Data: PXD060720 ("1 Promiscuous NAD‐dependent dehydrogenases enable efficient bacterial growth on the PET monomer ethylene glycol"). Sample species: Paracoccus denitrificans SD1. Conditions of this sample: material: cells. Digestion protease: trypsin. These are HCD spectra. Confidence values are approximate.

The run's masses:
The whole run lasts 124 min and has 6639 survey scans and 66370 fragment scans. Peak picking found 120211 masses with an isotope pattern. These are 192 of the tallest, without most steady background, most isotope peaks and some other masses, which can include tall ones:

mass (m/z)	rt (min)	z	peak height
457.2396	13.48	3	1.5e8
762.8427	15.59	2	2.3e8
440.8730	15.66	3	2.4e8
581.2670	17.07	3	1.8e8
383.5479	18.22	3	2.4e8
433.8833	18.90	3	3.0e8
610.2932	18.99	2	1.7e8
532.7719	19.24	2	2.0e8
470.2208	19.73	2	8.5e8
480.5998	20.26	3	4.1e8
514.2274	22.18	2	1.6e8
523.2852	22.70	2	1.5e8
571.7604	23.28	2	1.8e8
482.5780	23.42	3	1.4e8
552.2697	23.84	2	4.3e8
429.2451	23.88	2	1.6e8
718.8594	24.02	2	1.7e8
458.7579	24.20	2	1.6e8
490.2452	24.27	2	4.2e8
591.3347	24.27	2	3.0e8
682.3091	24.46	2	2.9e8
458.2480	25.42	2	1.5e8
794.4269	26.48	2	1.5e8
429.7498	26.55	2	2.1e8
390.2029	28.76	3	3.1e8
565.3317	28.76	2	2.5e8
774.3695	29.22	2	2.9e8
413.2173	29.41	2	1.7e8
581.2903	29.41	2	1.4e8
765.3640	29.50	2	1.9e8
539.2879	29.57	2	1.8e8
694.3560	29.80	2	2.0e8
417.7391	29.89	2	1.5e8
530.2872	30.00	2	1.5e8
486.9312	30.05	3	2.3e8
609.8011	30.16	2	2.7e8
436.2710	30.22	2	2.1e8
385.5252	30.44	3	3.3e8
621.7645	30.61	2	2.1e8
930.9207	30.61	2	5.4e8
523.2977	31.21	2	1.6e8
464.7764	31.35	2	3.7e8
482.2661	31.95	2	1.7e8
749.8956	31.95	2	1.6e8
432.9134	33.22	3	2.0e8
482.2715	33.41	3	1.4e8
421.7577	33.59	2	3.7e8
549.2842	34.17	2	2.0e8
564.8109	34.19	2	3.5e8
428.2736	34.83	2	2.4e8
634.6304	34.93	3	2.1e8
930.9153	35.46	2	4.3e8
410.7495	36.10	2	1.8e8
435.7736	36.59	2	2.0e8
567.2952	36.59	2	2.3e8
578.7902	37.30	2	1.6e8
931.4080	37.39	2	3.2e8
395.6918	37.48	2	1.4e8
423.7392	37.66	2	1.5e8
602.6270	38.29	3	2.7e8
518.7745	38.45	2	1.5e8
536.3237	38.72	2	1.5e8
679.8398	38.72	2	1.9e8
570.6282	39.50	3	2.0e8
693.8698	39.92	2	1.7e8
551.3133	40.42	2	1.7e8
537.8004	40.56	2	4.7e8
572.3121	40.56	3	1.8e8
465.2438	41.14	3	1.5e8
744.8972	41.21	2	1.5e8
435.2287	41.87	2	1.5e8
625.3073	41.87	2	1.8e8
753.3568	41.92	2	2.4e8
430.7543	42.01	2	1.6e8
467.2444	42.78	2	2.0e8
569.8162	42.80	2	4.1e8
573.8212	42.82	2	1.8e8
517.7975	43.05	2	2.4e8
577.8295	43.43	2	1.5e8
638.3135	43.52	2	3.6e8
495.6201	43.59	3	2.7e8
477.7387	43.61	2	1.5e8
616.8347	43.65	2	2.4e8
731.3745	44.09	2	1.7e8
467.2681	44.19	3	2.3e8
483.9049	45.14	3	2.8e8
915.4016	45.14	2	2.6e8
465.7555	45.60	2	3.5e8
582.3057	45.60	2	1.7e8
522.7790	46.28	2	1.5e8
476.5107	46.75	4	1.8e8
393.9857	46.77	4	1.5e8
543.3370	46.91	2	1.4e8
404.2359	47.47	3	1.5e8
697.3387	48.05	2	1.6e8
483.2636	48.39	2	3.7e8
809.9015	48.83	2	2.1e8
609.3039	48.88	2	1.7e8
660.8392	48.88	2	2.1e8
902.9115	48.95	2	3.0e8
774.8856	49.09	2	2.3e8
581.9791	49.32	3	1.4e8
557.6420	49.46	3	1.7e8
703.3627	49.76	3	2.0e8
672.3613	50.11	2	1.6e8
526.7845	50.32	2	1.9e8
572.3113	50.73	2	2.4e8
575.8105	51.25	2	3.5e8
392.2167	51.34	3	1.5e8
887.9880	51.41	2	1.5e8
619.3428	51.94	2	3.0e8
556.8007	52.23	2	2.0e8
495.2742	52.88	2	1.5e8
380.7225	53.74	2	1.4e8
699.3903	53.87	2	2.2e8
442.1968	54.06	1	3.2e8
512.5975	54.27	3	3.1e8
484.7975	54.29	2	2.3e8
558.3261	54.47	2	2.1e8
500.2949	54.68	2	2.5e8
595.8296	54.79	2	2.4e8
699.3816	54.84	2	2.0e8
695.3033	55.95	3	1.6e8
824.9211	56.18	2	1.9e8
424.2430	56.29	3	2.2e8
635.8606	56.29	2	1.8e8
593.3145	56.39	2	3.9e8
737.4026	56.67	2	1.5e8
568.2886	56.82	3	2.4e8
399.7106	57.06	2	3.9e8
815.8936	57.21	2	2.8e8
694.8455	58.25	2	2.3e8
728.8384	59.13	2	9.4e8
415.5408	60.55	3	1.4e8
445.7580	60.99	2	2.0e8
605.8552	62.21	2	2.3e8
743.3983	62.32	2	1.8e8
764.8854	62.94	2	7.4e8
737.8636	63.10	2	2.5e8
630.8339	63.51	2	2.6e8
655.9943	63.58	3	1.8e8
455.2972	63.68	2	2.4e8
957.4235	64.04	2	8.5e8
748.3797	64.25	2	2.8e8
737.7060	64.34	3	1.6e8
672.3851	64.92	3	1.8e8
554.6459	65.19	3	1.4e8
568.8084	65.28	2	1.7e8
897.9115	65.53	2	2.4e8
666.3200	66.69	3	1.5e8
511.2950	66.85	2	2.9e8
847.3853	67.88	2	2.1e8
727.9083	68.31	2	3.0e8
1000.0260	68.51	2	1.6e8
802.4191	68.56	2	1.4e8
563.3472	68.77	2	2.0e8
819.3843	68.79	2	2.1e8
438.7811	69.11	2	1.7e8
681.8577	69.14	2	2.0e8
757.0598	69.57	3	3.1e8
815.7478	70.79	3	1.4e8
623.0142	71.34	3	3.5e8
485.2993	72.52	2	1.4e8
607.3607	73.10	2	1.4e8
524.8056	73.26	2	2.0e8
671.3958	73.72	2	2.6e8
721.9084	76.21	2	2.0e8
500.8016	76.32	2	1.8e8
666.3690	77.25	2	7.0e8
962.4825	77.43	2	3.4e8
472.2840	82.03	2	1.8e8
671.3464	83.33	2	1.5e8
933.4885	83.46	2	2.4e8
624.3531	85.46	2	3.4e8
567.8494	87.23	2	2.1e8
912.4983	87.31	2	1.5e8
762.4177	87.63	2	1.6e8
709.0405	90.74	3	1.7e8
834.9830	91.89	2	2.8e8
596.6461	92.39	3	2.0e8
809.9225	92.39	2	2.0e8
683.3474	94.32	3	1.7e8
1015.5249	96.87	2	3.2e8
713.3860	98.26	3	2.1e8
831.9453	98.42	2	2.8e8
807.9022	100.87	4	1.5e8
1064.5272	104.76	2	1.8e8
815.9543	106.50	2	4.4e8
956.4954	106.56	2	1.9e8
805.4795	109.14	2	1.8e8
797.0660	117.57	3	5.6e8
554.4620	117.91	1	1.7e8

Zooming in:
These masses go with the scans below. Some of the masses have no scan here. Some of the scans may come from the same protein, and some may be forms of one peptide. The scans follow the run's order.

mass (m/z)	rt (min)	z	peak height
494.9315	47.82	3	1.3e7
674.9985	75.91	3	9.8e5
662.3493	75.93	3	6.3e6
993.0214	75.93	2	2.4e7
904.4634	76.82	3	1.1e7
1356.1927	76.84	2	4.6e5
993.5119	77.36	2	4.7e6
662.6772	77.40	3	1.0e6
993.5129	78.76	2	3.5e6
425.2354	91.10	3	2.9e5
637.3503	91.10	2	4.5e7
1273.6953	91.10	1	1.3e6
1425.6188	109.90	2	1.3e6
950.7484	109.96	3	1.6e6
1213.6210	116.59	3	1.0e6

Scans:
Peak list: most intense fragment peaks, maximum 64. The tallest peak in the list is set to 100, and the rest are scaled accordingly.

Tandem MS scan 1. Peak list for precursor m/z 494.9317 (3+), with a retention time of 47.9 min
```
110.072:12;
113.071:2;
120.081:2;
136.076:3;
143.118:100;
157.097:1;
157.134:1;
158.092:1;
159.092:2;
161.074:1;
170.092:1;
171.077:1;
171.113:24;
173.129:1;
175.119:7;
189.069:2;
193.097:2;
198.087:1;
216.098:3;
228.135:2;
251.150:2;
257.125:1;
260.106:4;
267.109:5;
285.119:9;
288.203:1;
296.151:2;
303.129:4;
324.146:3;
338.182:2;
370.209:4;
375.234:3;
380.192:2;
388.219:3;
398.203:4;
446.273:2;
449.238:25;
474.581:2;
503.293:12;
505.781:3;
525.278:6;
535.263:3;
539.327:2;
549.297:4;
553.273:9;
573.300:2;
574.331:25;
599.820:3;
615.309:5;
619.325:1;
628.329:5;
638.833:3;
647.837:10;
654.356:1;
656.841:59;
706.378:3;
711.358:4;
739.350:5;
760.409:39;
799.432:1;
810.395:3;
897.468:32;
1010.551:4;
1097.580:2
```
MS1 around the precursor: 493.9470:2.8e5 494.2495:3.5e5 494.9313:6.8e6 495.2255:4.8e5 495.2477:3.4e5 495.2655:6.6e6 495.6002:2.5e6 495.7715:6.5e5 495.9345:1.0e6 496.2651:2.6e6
Sequence: AVGGTSIHWAGASLR
Probability correct: 99%
From: Glucose-methanol-choline oxidoreductase (Pden_4710, A1BB77)
Fragment matches:
- a2, 143.12
- y13++, 656.84
- y7, 760.41
- y8, 897.47
- y6, 574.33
- y8++, 449.24
- b2, 171.11
- y5, 503.29
- Imm-H, 110.07
- y13-H2O++, 647.84
- y1, 175.12
- y12++, 628.33
- y10++, 549.30
- int GGTS, 303.13
- y9, 1010.55
- y9++, 505.78
- y11++, 599.82
- int GGT, 216.10
- int HW, 324.15
- y14++, 706.38
- y3, 375.23
- int HW-CO, 296.15
- b3, 228.14
- int IH, 251.15
- y10, 1097.58
- int SIH, 338.18
- Imm-W, 159.09
- y4, 446.27
- y12-H2O++, 619.33
- y2, 288.20
- int VG, 157.10
- int GGT-H2O, 198.09
- y1-NH3, 158.09

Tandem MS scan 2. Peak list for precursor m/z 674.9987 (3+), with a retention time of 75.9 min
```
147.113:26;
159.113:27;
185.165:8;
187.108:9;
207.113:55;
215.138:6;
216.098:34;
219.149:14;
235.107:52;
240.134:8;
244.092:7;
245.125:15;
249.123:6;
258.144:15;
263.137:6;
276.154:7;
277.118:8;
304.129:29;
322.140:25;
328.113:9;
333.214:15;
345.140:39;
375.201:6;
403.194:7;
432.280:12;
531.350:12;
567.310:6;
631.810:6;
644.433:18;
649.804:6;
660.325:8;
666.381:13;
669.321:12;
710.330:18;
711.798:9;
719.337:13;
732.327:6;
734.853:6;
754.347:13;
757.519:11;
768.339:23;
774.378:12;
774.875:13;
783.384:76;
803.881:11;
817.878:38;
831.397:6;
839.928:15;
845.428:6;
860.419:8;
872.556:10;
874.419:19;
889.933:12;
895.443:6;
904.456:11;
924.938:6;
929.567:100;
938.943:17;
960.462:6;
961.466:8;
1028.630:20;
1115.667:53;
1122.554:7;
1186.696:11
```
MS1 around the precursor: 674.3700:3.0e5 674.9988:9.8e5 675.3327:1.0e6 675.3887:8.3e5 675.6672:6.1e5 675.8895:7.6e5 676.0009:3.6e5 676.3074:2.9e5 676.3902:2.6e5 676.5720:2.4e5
Sequence: TNELPGLPGNNNYLVLEK and a calcium ion in place of two protons (+37.947 Da), position not fixed by the fragments
Probability correct: 40%
From: Glucose-methanol-choline oxidoreductase (Pden_4710, A1BB77), if the peptide is right
Fragment matches:
- y14++, 783.38
- b3, 345.14
- b2, 216.10
- y1, 147.11
- y15++, 839.93
- y14-NH3++, 774.88
- y14-H2O++, 774.38
- precursor-NH3+++, 669.32
- y16++, 904.46
- b3-NH3, 328.11
- y17++, 961.47
- y16-H2O++, 895.44
- y11++, 649.80
- y13++, 734.85

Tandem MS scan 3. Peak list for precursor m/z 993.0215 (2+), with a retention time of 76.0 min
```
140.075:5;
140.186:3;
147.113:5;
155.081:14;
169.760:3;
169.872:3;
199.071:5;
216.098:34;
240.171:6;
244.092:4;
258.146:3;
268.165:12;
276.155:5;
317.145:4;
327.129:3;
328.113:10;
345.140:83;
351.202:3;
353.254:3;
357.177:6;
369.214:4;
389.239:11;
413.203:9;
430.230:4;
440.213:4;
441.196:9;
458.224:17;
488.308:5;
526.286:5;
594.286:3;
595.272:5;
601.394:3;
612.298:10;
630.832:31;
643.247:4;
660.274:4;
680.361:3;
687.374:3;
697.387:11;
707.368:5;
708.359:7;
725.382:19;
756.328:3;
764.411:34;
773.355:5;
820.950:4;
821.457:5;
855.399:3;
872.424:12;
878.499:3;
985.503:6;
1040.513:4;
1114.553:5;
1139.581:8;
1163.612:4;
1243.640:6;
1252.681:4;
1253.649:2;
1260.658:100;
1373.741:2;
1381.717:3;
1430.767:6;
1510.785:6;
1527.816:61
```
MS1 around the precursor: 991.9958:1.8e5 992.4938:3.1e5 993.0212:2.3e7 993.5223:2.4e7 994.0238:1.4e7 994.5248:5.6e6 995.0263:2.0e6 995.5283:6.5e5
Sequence: TNELPGLPGNNNYLVLEK
Probability correct: 99%
From: Glucose-methanol-choline oxidoreductase (Pden_4710, A1BB77)
Fragment matches:
- y11, 1260.66
- b3, 345.14
- y14, 1527.82
- b2, 216.10
- y14++, 764.41
- y11++, 630.83
- b7, 725.38
- b4, 458.22
- int PG, 155.08
- int LPG, 268.17
- y3, 389.24
- a7, 697.39
- b6, 612.30
- b3-NH3, 328.11
- b4-NH3, 441.20
- b7-NH3, 708.36
- y14-NH3, 1510.79
- y11-NH3, 1243.64
- y13, 1430.77
- int NEL, 357.18
- y4, 488.31
- y2, 276.16
- y15++ iso1, 821.46
- y1, 147.11
- b7-H2O, 707.37
- b6-NH3, 595.27
- b2-NH3, 199.07
- a4, 430.23
- y10, 1163.61
- int NE, 244.09
- a3, 317.15
- int PGNNNY, 660.27
- y15++, 820.95
- b4-H2O, 440.21
- y5, 601.39
- y2-H2O, 258.15
- b6-H2O, 594.29
- y12++, 687.37
- b3-H2O, 327.13
- y7, 878.50
- y12, 1373.74

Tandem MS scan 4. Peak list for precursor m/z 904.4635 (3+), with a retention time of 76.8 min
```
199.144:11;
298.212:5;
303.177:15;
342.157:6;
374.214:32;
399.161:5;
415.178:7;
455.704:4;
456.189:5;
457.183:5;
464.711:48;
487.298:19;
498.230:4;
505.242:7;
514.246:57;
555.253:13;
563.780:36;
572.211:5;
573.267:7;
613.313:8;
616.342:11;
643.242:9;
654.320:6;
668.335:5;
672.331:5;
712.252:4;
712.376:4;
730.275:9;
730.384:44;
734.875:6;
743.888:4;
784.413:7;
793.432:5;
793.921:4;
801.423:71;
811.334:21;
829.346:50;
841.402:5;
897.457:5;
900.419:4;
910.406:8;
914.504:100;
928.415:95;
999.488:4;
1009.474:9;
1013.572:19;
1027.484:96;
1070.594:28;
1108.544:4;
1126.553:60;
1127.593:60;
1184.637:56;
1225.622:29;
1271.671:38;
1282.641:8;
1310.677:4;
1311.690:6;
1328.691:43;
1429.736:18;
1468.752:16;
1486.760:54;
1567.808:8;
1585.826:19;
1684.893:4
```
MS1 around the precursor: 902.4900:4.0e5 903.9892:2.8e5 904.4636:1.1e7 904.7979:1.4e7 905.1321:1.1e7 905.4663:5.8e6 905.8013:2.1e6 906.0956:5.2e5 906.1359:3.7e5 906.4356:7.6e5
Sequence: FGHDDASVVVVVGTGSGGGVLANELAQR
Probability correct: 99%
From: Glucose-methanol-choline oxidoreductase (Pden_4710, A1BB77)
Fragment matches:
- y8, 914.50
- b10, 1027.48
- b9, 928.42
- y7, 801.42
- b11, 1126.55
- b10++, 514.25
- y12, 1184.64
- y16, 1486.76
- b8, 829.35
- b9++, 464.71
- y6, 730.38
- y14, 1328.69
- y13, 1271.67
- b11++, 563.78
- y3, 374.21
- b12, 1225.62
- y10, 1070.59
- b8-H2O, 811.33
- y4, 487.30
- y9, 1013.57
- y17, 1585.83
- y15, 1429.74
- y16-H2O, 1468.75
- y2, 303.18
- y5, 616.34
- int VV, 199.14
- b7, 730.28
- b6, 643.24
- b10-H2O, 1009.47
- b12++, 613.31
- b13, 1282.64
- y17-H2O, 1567.81
- b9-H2O, 910.41
- b10-H2O++, 505.24
- b8++, 415.18
- y17-H2O++, 784.41
- y14-H2O iso1, 1311.69
- y16-H2O++, 734.88
- b3, 342.16
- b5, 572.21
- int VVV, 298.21
- b4, 457.18
- a9, 900.42
- b9-H2O++, 455.70
- a10, 999.49
- b11-H2O, 1108.54
- y14-H2O, 1310.68
- y16++, 743.89
- y18, 1684.89
- y6-H2O, 712.38

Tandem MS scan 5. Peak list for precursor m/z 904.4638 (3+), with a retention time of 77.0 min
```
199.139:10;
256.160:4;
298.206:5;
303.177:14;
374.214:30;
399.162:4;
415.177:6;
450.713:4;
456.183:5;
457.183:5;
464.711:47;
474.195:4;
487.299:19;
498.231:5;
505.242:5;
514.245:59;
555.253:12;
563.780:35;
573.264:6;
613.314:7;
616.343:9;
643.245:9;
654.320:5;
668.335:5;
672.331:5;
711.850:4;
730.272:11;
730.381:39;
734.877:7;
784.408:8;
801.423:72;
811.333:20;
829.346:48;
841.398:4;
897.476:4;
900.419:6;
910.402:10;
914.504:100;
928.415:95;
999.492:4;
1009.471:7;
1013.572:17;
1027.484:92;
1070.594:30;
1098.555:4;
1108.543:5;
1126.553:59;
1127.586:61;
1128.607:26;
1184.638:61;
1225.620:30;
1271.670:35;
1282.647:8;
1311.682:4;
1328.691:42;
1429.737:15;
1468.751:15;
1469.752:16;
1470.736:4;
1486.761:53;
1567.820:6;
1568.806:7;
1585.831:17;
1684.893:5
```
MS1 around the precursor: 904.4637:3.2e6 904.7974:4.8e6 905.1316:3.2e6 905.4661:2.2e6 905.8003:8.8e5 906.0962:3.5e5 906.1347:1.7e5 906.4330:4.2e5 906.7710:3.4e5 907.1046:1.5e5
The same precursor as scan 4 and at about the same time. Recurring here: that scan's y10, y12, y13, y14, y15, y16, y17 and y18.
Sequence: FGHDDASVVVVVGTGSGGGVLANELAQR
Probability correct: 99%
From: Glucose-methanol-choline oxidoreductase (Pden_4710, A1BB77)
Fragment matches:
- y8, 914.50
- b9, 928.42
- b10, 1027.48
- y7, 801.42
- y12, 1184.64
- b10++, 514.25
- b11, 1126.55
- y16, 1486.76
- b8, 829.35
- b9++, 464.71
- y14, 1328.69
- y6, 730.38
- y13, 1271.67
- b11++, 563.78
- y10, 1070.59
- y3, 374.21
- b12, 1225.62
- b8-H2O, 811.33
- y4, 487.30
- y9, 1013.57
- y17, 1585.83
- y16-H2O iso1, 1469.75
- y15, 1429.74
- y16-H2O, 1468.75
- y2, 303.18
- b7, 730.27
- b9-H2O, 910.40
- y5, 616.34
- b6, 643.25
- b13, 1282.65
- b10-H2O, 1009.47
- y17-NH3, 1568.81
- b12++, 613.31
- y16-H2O++, 734.88
- y17-H2O, 1567.82
- a9, 900.42
- b8++, 415.18
- b4, 457.18
- b10-H2O++, 505.24
- y18, 1684.89
- b11-H2O, 1108.54
- a10, 999.49
- y8-NH3, 897.48
- a11, 1098.56
- b15-H2O++, 711.85

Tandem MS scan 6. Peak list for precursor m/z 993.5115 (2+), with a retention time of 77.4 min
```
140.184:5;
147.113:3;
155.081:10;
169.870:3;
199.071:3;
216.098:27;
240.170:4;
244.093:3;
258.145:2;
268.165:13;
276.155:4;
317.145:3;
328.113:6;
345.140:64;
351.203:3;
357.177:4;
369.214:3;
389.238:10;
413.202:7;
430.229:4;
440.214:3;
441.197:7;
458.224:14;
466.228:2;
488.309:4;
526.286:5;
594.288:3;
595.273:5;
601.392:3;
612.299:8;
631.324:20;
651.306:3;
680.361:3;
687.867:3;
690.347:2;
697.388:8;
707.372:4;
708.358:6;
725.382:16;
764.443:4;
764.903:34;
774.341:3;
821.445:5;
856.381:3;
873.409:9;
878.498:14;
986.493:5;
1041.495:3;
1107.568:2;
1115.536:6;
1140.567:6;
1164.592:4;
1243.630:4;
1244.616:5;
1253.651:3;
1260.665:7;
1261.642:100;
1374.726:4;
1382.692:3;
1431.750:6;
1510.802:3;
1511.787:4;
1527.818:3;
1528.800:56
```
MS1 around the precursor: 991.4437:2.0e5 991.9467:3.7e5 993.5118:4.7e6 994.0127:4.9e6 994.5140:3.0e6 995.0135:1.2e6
Against scan 3, the neutral mass is about 0.98 Da heavier. Shared peaks include that scan's b6, b7, y1, y2, y3, y4, y5 and y7. Shifted by that mass, divided by the ion's charge: that scan's y10 to 1164.59, y11 to 1261.64, y11++ to 631.32, y12 to 1374.73, y12++ to 687.87.
Sequence: TNELPGLPGNN[Deamidated]NYLVLEK
Probability correct: 75%
Also possible: TNELPGLPGN[Deamidated]NNYLVLEK (prob. 20%)
Too few site-determining ions to place the modification firmly.
From: Glucose-methanol-choline oxidoreductase (Pden_4710, A1BB77)
Fragment matches for the leading candidate:
- y11, 1261.64
- b3, 345.14
- y14, 1528.80
- y14++, 764.90
- b2, 216.10
- y11++, 631.32
- b7, 725.38
- b4, 458.22
- y7, 878.50
- int LPG, 268.17
- y3, 389.24
- int PG, 155.08
- a7, 697.39
- b6, 612.30
- b4-NH3, 441.20
- b3-NH3, 328.11
- y13, 1431.75
- b7-NH3, 708.36
- y11-NH3, 1244.62
- y15++, 821.45
- b6-NH3, 595.27
- y10, 1164.59
- b7-H2O, 707.37
- y4, 488.31
- int NEL, 357.18
- y11-H2O, 1243.63
- a4, 430.23
- y12, 1374.73
- y2, 276.16
- y1, 147.11
- b6-H2O, 594.29
- y5, 601.39
- int NE, 244.09
- b2-NH3, 199.07
- a3, 317.15
- y12++, 687.87
- b4-H2O, 440.21
- y14-H2O, 1510.80
- y2-H2O, 258.15
- y9, 1107.57

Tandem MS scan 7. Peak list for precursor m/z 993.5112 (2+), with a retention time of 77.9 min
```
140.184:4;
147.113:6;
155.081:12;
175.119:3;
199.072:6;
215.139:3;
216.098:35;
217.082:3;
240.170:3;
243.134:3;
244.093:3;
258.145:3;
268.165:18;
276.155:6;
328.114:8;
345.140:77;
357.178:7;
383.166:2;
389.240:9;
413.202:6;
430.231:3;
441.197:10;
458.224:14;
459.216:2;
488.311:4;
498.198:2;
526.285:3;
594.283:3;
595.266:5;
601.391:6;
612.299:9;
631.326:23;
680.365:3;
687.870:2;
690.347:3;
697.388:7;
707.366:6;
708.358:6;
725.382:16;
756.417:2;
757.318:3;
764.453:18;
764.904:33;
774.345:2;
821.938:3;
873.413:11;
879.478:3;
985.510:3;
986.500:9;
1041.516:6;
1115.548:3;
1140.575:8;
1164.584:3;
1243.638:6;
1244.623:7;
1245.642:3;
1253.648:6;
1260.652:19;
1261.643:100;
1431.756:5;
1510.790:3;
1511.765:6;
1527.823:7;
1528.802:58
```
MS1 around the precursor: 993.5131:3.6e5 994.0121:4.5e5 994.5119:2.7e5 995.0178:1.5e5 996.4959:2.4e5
Relative to scan 3, this peptide measures about 0.98 Da heavier. Recurring here: that scan's b4, b6, b7, y1, y2, y3, y4 and y5. Shifted by that mass, divided by the ion's charge: scan 3's y7 to 879.48, y10 to 1164.58, y11 to 1261.64, y11++ to 631.33, y12++ to 687.87.
Sequence: TNELPGLPGNNN[Deamidated]YLVLEK
Probability correct: 90%
From: Glucose-methanol-choline oxidoreductase (Pden_4710, A1BB77)
Fragment matches:
- y11, 1261.64
- b3, 345.14
- y14, 1528.80
- b2, 216.10
- y14++, 764.90
- y11++, 631.33
- y6, 764.45
- int LPG, 268.17
- b7, 725.38
- b4, 458.22
- int PG, 155.08
- b4-NH3, 441.20
- y3, 389.24
- b6, 612.30
- b3-NH3, 328.11
- int NEL, 357.18
- a7, 697.39
- y11-NH3, 1244.62
- y5, 601.39
- b7-H2O, 707.37
- b7-NH3, 708.36
- b2-NH3, 199.07
- y2, 276.16
- y11-H2O, 1243.64
- y1, 147.11
- y14-NH3, 1511.77
- y13, 1431.76
- b6-NH3, 595.27
- y4, 488.31
- y7, 879.48
- y10, 1164.58
- a4, 430.23
- int NE, 244.09
- int EL-CO, 215.14
- y2-H2O, 258.15
- b6-H2O, 594.28
- y14-H2O, 1510.79
- int EL, 243.13
- y12++, 687.87
- int PGNN, 383.17
- int PGNNN[Deamidated], 498.20

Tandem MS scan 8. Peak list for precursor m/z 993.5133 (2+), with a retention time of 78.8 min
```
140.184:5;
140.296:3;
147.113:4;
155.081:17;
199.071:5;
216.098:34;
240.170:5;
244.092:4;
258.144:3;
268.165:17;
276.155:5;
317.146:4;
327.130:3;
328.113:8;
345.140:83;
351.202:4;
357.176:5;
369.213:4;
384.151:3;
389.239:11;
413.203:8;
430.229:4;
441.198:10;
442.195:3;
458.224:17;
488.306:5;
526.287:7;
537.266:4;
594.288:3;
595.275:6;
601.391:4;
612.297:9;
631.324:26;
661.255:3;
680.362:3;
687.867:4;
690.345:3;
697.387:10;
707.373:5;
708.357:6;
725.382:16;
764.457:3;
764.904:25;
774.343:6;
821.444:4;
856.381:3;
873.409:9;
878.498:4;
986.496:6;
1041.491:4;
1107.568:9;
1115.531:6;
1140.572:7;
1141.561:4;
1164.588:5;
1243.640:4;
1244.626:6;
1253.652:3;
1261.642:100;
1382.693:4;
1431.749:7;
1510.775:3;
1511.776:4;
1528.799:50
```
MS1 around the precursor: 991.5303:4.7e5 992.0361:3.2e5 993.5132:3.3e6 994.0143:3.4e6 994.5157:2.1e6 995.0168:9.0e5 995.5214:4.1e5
The same precursor as scan 7. A modification may sit on another residue here, which would move the fragments between the two sites. Shared peaks include that scan's y6, y10, y11, y11++, y12++, y13, y14 and y14++.
Sequence: TNELPGLPGNN[Deamidated]NYLVLEK
Probability correct: 65%
Also possible: TNELPGLPGN[Deamidated]NNYLVLEK (prob. 30%)
Too few site-determining ions to place the modification firmly.
From: Glucose-methanol-choline oxidoreductase (Pden_4710, A1BB77)
Fragment matches for the leading candidate:
- y11, 1261.64
- b3, 345.14
- y14, 1528.80
- b2, 216.10
- y11++, 631.32
- y14++, 764.90
- int LPG, 268.17
- int PG, 155.08
- b4, 458.22
- b7, 725.38
- y3, 389.24
- b4-NH3, 441.20
- a7, 697.39
- b6, 612.30
- y9, 1107.57
- b3-NH3, 328.11
- y13, 1431.75
- b7-NH3, 708.36
- y11-NH3, 1244.63
- b6-NH3, 595.28
- b2-NH3, 199.07
- y10, 1164.59
- y4, 488.31
- b7-H2O, 707.37
- y2, 276.16
- int NEL, 357.18
- y11-H2O, 1243.64
- y1, 147.11
- y7, 878.50
- b5-H2O, 537.27
- int NE, 244.09
- y15++, 821.44
- y5, 601.39
- a3, 317.15
- a4, 430.23
- y14-NH3, 1511.78
- y12++, 687.87
- int PGNN[Deamidated]NY, 661.26
- b6-H2O, 594.29
- y6, 764.46
- y2-H2O, 258.14
- b3-H2O, 327.13
- int PGNN[Deamidated], 384.15

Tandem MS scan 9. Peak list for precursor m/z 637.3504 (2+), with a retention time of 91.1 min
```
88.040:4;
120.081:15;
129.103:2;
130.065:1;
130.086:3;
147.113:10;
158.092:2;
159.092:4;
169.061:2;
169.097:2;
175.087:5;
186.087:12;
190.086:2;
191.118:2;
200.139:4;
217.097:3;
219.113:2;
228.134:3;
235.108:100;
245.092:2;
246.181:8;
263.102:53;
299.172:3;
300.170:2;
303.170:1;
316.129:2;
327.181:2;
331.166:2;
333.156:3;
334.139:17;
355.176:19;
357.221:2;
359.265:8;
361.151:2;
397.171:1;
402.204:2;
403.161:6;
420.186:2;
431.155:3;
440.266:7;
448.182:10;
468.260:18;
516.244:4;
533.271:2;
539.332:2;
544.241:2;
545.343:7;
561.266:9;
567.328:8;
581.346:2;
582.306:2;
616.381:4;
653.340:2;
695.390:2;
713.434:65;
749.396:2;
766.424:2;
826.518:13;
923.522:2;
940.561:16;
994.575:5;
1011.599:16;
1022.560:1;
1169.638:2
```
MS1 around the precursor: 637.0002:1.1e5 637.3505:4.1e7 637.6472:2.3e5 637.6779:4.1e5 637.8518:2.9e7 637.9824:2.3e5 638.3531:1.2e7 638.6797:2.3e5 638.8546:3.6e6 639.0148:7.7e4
Sequence: DFANLPAWIVK
Probability correct: 99%
From: Glucose-methanol-choline oxidoreductase (Pden_4710, A1BB77)
Fragment matches:
- a2, 235.11
- y6, 713.43
- b2, 263.10
- int PAW, 355.18
- int LPAW, 468.26
- b3, 334.14
- y9, 1011.60
- y8, 940.56
- Imm-F, 120.08
- y7, 826.52
- int AN, 186.09
- y1, 147.11
- b4, 448.18
- b5, 561.27
- int PAWIV, 567.33
- y2, 246.18
- y3, 359.27
- y4, 545.34
- y9-NH3, 994.58
- a1, 88.04
- Imm-W, 159.09
- y5, 616.38
- int NL-CO, 200.14
- y1-NH3, 130.09
- int NL, 228.13
- int ANL, 299.17
- b4-NH3, 431.16
- int FAN, 333.16
- int WI, 300.17
- y6++, 357.22
- int FA, 219.11
- b3-H2O, 316.13
- y1-H2O, 129.10
- a4, 420.19
- b5-NH3, 544.24
- int PA, 169.10
- b2-H2O, 245.09
- int AN-CO, 158.09
- int FA-CO, 191.12
- a5, 533.27

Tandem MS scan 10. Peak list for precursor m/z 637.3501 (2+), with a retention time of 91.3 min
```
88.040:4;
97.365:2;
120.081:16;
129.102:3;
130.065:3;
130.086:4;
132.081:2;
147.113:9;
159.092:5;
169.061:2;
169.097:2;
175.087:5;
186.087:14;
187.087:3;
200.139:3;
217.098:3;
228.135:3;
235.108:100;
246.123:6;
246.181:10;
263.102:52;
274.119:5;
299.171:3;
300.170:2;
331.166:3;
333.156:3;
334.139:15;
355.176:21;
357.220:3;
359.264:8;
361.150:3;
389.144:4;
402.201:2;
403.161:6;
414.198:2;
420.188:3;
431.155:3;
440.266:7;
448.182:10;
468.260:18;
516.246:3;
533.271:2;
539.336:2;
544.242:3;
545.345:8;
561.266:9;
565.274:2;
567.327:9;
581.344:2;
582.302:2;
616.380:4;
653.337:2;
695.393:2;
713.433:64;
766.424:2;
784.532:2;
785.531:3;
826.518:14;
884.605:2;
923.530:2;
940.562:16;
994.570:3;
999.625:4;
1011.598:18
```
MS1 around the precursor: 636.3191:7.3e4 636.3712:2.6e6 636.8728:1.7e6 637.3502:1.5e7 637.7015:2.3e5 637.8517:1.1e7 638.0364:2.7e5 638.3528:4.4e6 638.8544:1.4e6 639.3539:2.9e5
The same precursor as scan 9 and at about the same time. Recurring here: scan 9's y3, y4, y5, y6, y6++, y7, y8 and y9.
Sequence: DFANLPAWIVK
Probability correct: 99%
From: Glucose-methanol-choline oxidoreductase (Pden_4710, A1BB77)
Fragment matches:
- a2, 235.11
- y6, 713.43
- b2, 263.10
- int PAW, 355.18
- int LPAW, 468.26
- y9, 1011.60
- y8, 940.56
- Imm-F, 120.08
- b3, 334.14
- y7, 826.52
- int AN, 186.09
- y2, 246.18
- b4, 448.18
- y1, 147.11
- b5, 561.27
- int PAWIV, 567.33
- y3, 359.26
- y4, 545.35
- Imm-W, 159.09
- a1, 88.04
- y5, 616.38
- y1-NH3, 130.09
- y9-NH3, 994.57
- int NL-CO, 200.14
- y1-H2O, 129.10
- int NL, 228.14
- y6++, 357.22
- int FAN, 333.16
- int ANL, 299.17
- b5-NH3, 544.24
- b4-NH3, 431.16
- a4, 420.19
- int WI, 300.17
- y8-NH3, 923.53
- int PA, 169.10
- a5, 533.27

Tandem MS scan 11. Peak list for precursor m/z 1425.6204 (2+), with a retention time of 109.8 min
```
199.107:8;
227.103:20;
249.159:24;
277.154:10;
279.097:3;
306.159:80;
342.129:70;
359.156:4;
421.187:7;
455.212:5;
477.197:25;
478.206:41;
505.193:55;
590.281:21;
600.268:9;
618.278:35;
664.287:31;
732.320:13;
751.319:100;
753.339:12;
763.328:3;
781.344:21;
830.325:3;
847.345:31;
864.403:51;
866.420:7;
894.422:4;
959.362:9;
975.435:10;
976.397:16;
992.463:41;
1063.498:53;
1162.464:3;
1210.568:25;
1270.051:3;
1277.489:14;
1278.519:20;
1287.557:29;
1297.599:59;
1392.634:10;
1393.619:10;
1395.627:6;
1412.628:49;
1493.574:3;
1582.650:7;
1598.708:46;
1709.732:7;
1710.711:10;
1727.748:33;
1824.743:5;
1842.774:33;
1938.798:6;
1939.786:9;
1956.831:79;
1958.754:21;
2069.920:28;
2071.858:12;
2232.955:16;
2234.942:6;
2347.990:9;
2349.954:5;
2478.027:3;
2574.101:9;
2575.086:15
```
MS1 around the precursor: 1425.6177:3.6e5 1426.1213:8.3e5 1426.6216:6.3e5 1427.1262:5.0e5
Sequence: YLPEDYINDEWDSFAQLSWGDMR
Probability correct: 99%
From: Glucose-methanol-choline oxidoreductase (Pden_4710, A1BB77)
Fragment matches:
- y6, 751.32
- y2, 306.16
- y16, 1956.83
- int PED, 342.13
- y11, 1297.60
- int PEDY, 505.19
- y9, 1063.50
- y7, 864.40
- y12, 1412.63
- y13, 1598.71
- y4, 478.21
- y8, 992.46
- b5, 618.28
- y15, 1842.77
- y14, 1727.75
- y5, 664.29
- y21++, 1287.56
- y17, 2069.92
- y10, 1210.57
- a2, 249.16
- a5, 590.28
- b6, 781.34
- int PE, 227.10
- y18, 2232.96
- y21 iso1, 2575.09
- int PEDYIN, 732.32
- y14-NH3, 1710.71
- y8-NH3, 975.44
- b2, 277.15
- y16-NH3, 1939.79
- y19, 2347.99
- b5-H2O, 600.27
- y21, 2574.10
- int PE-CO, 199.11
- y14-H2O, 1709.73
- y3, 421.19
- y16-H2O, 1938.80
- int LPED, 455.21
- b7, 894.42
- b6-H2O, 763.33
- int DY, 279.10

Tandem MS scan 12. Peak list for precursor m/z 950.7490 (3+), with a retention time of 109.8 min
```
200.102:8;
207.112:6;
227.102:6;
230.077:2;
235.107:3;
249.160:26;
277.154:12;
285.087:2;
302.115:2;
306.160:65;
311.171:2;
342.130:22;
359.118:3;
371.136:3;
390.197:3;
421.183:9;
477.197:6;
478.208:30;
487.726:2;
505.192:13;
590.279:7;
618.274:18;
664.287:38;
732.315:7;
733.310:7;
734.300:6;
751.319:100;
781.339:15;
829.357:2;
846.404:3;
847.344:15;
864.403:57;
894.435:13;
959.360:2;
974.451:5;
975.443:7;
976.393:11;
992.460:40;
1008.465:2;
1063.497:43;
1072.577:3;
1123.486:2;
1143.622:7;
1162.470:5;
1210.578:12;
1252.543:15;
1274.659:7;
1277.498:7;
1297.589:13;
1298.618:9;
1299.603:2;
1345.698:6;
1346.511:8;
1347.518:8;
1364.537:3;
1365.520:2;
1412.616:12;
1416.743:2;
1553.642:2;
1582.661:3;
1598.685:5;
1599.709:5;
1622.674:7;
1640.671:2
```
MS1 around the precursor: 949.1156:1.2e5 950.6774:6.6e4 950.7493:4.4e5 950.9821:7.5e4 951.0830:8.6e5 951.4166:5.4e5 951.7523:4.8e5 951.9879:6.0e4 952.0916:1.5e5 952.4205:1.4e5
Same neutral mass as scan 11, in a different charge state and at about the same time. Recurring here: scan 11's y4, y5, y6, y7, y8, y9, y11 and y12.
Sequence: YLPEDYINDEWDSFAQLSWGDMR
Probability correct: 99%
From: Glucose-methanol-choline oxidoreductase (Pden_4710, A1BB77)
Fragment matches:
- y6, 751.32
- y2, 306.16
- y7, 864.40
- y9, 1063.50
- y8, 992.46
- y5, 664.29
- y4, 478.21
- a2, 249.16
- int PED, 342.13
- b5, 618.27
- b6, 781.34
- b10, 1252.54
- y11, 1297.59
- int PEDY, 505.19
- b2, 277.15
- y12, 1412.62
- y3, 421.18
- int AQ, 200.10
- y8-NH3, 975.44
- a5, 590.28
- b13-H2O, 1622.67
- y6-H2O, 733.31
- int PEDYIN, 732.32
- int PE, 227.10
- int SF-CO, 207.11
- y8-H2O, 974.45
- int NDE, 359.12
- int SF, 235.11
- y8-H2O++, 487.73
- b13, 1640.67
- int ND, 230.08
- b9, 1123.49
- int WD, 302.12
- b12, 1553.64
- b8, 1008.47

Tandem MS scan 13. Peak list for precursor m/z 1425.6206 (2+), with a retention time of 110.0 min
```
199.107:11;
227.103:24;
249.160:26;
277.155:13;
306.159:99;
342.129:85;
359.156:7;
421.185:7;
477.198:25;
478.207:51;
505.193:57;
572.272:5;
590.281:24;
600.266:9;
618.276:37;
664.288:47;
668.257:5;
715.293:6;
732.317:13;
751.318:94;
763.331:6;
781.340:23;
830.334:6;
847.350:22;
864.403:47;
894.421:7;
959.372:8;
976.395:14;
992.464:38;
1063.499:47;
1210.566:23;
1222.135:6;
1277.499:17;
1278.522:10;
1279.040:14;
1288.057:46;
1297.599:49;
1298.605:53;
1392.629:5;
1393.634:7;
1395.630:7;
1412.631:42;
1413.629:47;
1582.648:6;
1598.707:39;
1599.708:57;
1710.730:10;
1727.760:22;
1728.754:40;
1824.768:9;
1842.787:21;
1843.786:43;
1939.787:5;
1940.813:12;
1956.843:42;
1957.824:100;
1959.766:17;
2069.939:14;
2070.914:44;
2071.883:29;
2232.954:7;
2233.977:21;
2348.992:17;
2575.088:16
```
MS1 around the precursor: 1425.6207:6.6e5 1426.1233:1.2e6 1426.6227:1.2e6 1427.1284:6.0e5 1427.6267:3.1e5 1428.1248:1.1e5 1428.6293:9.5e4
Same precursor as scan 11 and at about the same time. The peaks in common include scan 11's y10, y11, y12, y13, y14, y15, y16 and y18.
Sequence: YLPEDYINDEWDSFAQLSWGDMR
Probability correct: 99%
From: Glucose-methanol-choline oxidoreductase (Pden_4710, A1BB77)
Fragment matches:
- y2, 306.16
- y6, 751.32
- int PED, 342.13
- int PEDY, 505.19
- y13 iso1, 1599.71
- y11 iso1, 1298.61
- y4, 478.21
- y11, 1297.60
- y7, 864.40
- y5, 664.29
- y12 iso1, 1413.63
- y9, 1063.50
- y15 iso1, 1843.79
- y16, 1956.84
- y12, 1412.63
- y14 iso1, 1728.75
- y13, 1598.71
- y8, 992.46
- b5, 618.28
- a2, 249.16
- a5, 590.28
- int PE, 227.10
- y10, 1210.57
- b6, 781.34
- y14, 1727.76
- y15, 1842.79
- y21-NH3++, 1279.04
- int PEDYIN, 732.32
- b2, 277.16
- int PE-CO, 199.11
- y14-NH3, 1710.73
- b5-H2O, 600.27
- y15-H2O, 1824.77
- b7, 894.42
- y3, 421.19
- y18, 2232.95
- b6-H2O, 763.33
- y16-NH3, 1939.79

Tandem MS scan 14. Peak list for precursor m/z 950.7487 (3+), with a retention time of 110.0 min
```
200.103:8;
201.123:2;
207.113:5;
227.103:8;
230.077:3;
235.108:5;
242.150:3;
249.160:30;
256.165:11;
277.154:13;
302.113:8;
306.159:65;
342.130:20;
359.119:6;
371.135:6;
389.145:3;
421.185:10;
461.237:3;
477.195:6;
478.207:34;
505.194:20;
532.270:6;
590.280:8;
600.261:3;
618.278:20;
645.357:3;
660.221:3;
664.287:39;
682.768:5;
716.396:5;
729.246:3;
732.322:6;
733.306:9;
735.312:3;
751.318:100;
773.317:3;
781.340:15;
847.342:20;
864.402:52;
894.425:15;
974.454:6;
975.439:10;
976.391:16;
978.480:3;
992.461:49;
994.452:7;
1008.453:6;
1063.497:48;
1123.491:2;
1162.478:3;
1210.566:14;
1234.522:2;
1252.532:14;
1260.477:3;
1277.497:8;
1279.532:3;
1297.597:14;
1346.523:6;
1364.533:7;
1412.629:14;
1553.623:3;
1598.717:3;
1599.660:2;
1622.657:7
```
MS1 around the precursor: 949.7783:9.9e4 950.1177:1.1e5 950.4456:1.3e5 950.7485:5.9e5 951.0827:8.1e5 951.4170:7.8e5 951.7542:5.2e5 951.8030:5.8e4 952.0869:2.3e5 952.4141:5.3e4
Same precursor as scan 12 and at about the same time. Recurring here: that scan's y4, y5, y6, y7, y8, y9, y11 and y12.
Sequence: YLPEDYINDEWDSFAQLSWGDMR
Probability correct: 99%
From: Glucose-methanol-choline oxidoreductase (Pden_4710, A1BB77)
Fragment matches:
- y6, 751.32
- y2, 306.16
- y7, 864.40
- y8, 992.46
- y9, 1063.50
- y5, 664.29
- y4, 478.21
- a2, 249.16
- b5, 618.28
- int PED, 342.13
- int PEDY, 505.19
- b6, 781.34
- b7, 894.43
- b10, 1252.53
- y12, 1412.63
- y10, 1210.57
- y11, 1297.60
- b2, 277.15
- y3, 421.19
- y8-NH3, 975.44
- y6-H2O, 733.31
- a5, 590.28
- int PE, 227.10
- int WD, 302.11
- int AQ, 200.10
- b13-H2O, 1622.66
- int NDE, 359.12
- int WDS-H2O, 371.14
- y8-H2O, 974.45
- int PEDYIN, 732.32
- int SF-CO, 207.11
- int SF, 235.11
- y13, 1598.72
- int QL, 242.15
- b5-H2O, 600.26
- int ND, 230.08
- int WDS, 389.15
- b10-H2O, 1234.52
- int LS, 201.12
- b9, 1123.49

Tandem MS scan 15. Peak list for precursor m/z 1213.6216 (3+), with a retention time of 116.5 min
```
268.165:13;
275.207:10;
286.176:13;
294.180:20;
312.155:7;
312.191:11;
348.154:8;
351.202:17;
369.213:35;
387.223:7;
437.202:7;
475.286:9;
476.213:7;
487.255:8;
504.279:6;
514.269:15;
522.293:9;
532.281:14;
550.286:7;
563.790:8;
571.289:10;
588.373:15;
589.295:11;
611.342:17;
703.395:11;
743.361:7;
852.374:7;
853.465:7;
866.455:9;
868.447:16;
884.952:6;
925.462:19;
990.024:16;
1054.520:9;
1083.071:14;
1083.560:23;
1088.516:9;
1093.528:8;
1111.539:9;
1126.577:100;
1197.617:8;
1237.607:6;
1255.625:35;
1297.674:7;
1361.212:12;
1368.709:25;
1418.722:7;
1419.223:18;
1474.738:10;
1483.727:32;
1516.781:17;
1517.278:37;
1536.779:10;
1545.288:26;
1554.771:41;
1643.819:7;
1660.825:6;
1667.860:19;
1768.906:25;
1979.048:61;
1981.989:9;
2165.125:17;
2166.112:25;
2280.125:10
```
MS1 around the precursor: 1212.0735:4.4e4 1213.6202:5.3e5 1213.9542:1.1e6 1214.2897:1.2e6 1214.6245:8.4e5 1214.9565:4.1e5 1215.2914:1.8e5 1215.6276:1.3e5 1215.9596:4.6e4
Sequence: ALTTYGPVDGASLLDWPITLADLEPYYDLAEKK
Probability correct: 99%
From: Glucose-methanol-choline oxidoreductase (Pden_4710, A1BB77)
Fragment matches:
- y9, 1126.58
- y17, 1979.05
- y13, 1554.77
- y27++ iso1, 1517.28
- b4-H2O, 369.21
- y10, 1255.63
- y12, 1483.73
- y28++, 1545.29
- y15, 1768.91
- y18 iso1, 2166.11
- y11, 1368.71
- int PIT-H2O, 294.18
- y14, 1667.86
- y25++ iso1, 1419.22
- y27++, 1516.78
- y18, 2165.13
- int PITLAD, 611.34
- y17++, 990.02
- y5, 588.37
- y18++, 1083.07
- b5-H2O, 532.28
- b3-H2O, 268.17
- b3, 286.18
- y24++, 1361.21
- b6-H2O, 589.30
- int PIT, 312.19
- y6, 703.40
- y2, 275.21
- b15, 1474.74
- y13-H2O, 1536.78
- y19, 2280.13
- y7, 866.46
- y4, 475.29
- a5, 522.29
- y9++, 563.79
- y25++, 1418.72
- b4, 387.22
- int PVD, 312.16
- b5, 550.29
- b16, 1660.83
- y15++, 884.95
- y10-H2O, 1237.61

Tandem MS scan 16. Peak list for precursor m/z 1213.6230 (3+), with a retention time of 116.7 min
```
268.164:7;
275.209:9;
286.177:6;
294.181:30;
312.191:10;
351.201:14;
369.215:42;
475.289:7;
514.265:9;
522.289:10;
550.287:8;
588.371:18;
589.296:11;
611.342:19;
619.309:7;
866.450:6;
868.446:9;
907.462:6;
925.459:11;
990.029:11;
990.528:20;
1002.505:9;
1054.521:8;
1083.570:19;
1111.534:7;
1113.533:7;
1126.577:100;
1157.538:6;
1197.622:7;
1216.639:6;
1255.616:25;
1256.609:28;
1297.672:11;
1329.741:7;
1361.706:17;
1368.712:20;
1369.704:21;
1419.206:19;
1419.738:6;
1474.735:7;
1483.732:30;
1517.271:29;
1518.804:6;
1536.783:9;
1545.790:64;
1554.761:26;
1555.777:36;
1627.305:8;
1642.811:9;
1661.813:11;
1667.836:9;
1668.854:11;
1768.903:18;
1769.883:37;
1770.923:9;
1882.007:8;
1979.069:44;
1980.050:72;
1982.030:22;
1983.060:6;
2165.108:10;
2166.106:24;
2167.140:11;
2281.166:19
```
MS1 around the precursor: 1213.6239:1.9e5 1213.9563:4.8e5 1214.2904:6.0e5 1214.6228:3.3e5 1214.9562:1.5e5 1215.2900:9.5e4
The same precursor as scan 15 and at about the same time. Recurring here: that scan's y11, y12, y13, y14, y15, y17, y17++ and y18.
Sequence: ALTTYGPVDGASLLDWPITLADLEPYYDLAEKK
Probability correct: 99%
From: Glucose-methanol-choline oxidoreductase (Pden_4710, A1BB77)
Fragment matches:
- y9, 1126.58
- y17, 1979.07
- b4-H2O, 369.22
- y13 iso1, 1555.78
- y12, 1483.73
- int PIT-H2O, 294.18
- y10 iso1, 1256.61
- y13, 1554.76
- y10, 1255.62
- y18 iso1, 2166.11
- y11 iso1, 1369.70
- y11, 1368.71
- y17++ iso1, 990.53
- int PITLAD, 611.34
- y15, 1768.90
- y5, 588.37
- b6-H2O, 589.30
- y30-NH3++, 1668.85
- y17++, 990.03
- y18, 2165.11
- a5, 522.29
- int PIT, 312.19
- y2, 275.21
- b16-H2O, 1642.81
- y14, 1667.84
- y13-H2O, 1536.78
- y16, 1882.01
- b5, 550.29
- b3-H2O, 268.16
- b15, 1474.74
- y10-H2O++, 619.31
- y4, 475.29
- b3, 286.18
- y7, 866.45

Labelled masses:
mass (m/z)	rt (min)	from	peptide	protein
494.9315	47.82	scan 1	AVGGTSIHWAGASLR	Glucose-methanol-choline oxidoreductase (A1BB77)
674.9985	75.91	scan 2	TNELPGLPGNNNYLVLEK + a calcium ion in place of two protons (+37.947 Da) (site open) (only a guess)	Glucose-methanol-choline oxidoreductase (A1BB77), if the peptide is right
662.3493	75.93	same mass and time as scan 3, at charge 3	TNELPGLPGNNNYLVLEK	Glucose-methanol-choline oxidoreductase (A1BB77)
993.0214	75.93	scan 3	TNELPGLPGNNNYLVLEK	Glucose-methanol-choline oxidoreductase (A1BB77)
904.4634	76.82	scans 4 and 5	FGHDDASVVVVVGTGSGGGVLANELAQR	Glucose-methanol-choline oxidoreductase (A1BB77)
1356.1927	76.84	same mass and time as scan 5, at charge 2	FGHDDASVVVVVGTGSGGGVLANELAQR	Glucose-methanol-choline oxidoreductase (A1BB77)
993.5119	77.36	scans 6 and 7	TNELPGLPGNNN[Deamidated]YLVLEK	Glucose-methanol-choline oxidoreductase (A1BB77)
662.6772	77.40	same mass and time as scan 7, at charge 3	TNELPGLPGNNN[Deamidated]YLVLEK	Glucose-methanol-choline oxidoreductase (A1BB77)
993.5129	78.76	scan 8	TNELPGLPGNN[Deamidated]NYLVLEK (site uncertain)	Glucose-methanol-choline oxidoreductase (A1BB77)
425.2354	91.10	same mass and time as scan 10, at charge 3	DFANLPAWIVK	Glucose-methanol-choline oxidoreductase (A1BB77)
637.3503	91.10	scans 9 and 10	DFANLPAWIVK	Glucose-methanol-choline oxidoreductase (A1BB77)
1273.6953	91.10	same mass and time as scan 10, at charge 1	DFANLPAWIVK	Glucose-methanol-choline oxidoreductase (A1BB77)
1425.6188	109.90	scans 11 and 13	YLPEDYINDEWDSFAQLSWGDMR	Glucose-methanol-choline oxidoreductase (A1BB77)
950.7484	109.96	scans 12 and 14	YLPEDYINDEWDSFAQLSWGDMR	Glucose-methanol-choline oxidoreductase (A1BB77)
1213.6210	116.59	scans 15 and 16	ALTTYGPVDGASLLDWPITLADLEPYYDLAEKK	Glucose-methanol-choline oxidoreductase (A1BB77)

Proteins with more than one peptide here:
- Scans 1, 3, 4, 5, 6, 7, 8, 9, 10, 11, 12, 13, 14, 15 and 16: 6 peptides of Glucose-methanol-choline oxidoreductase (Pden_4710, A1BB77). These scans cover residues 8-35, 48-70, 81-106, 114-146 and 152-169 of its 526 residues. Scan 2 may belong here too.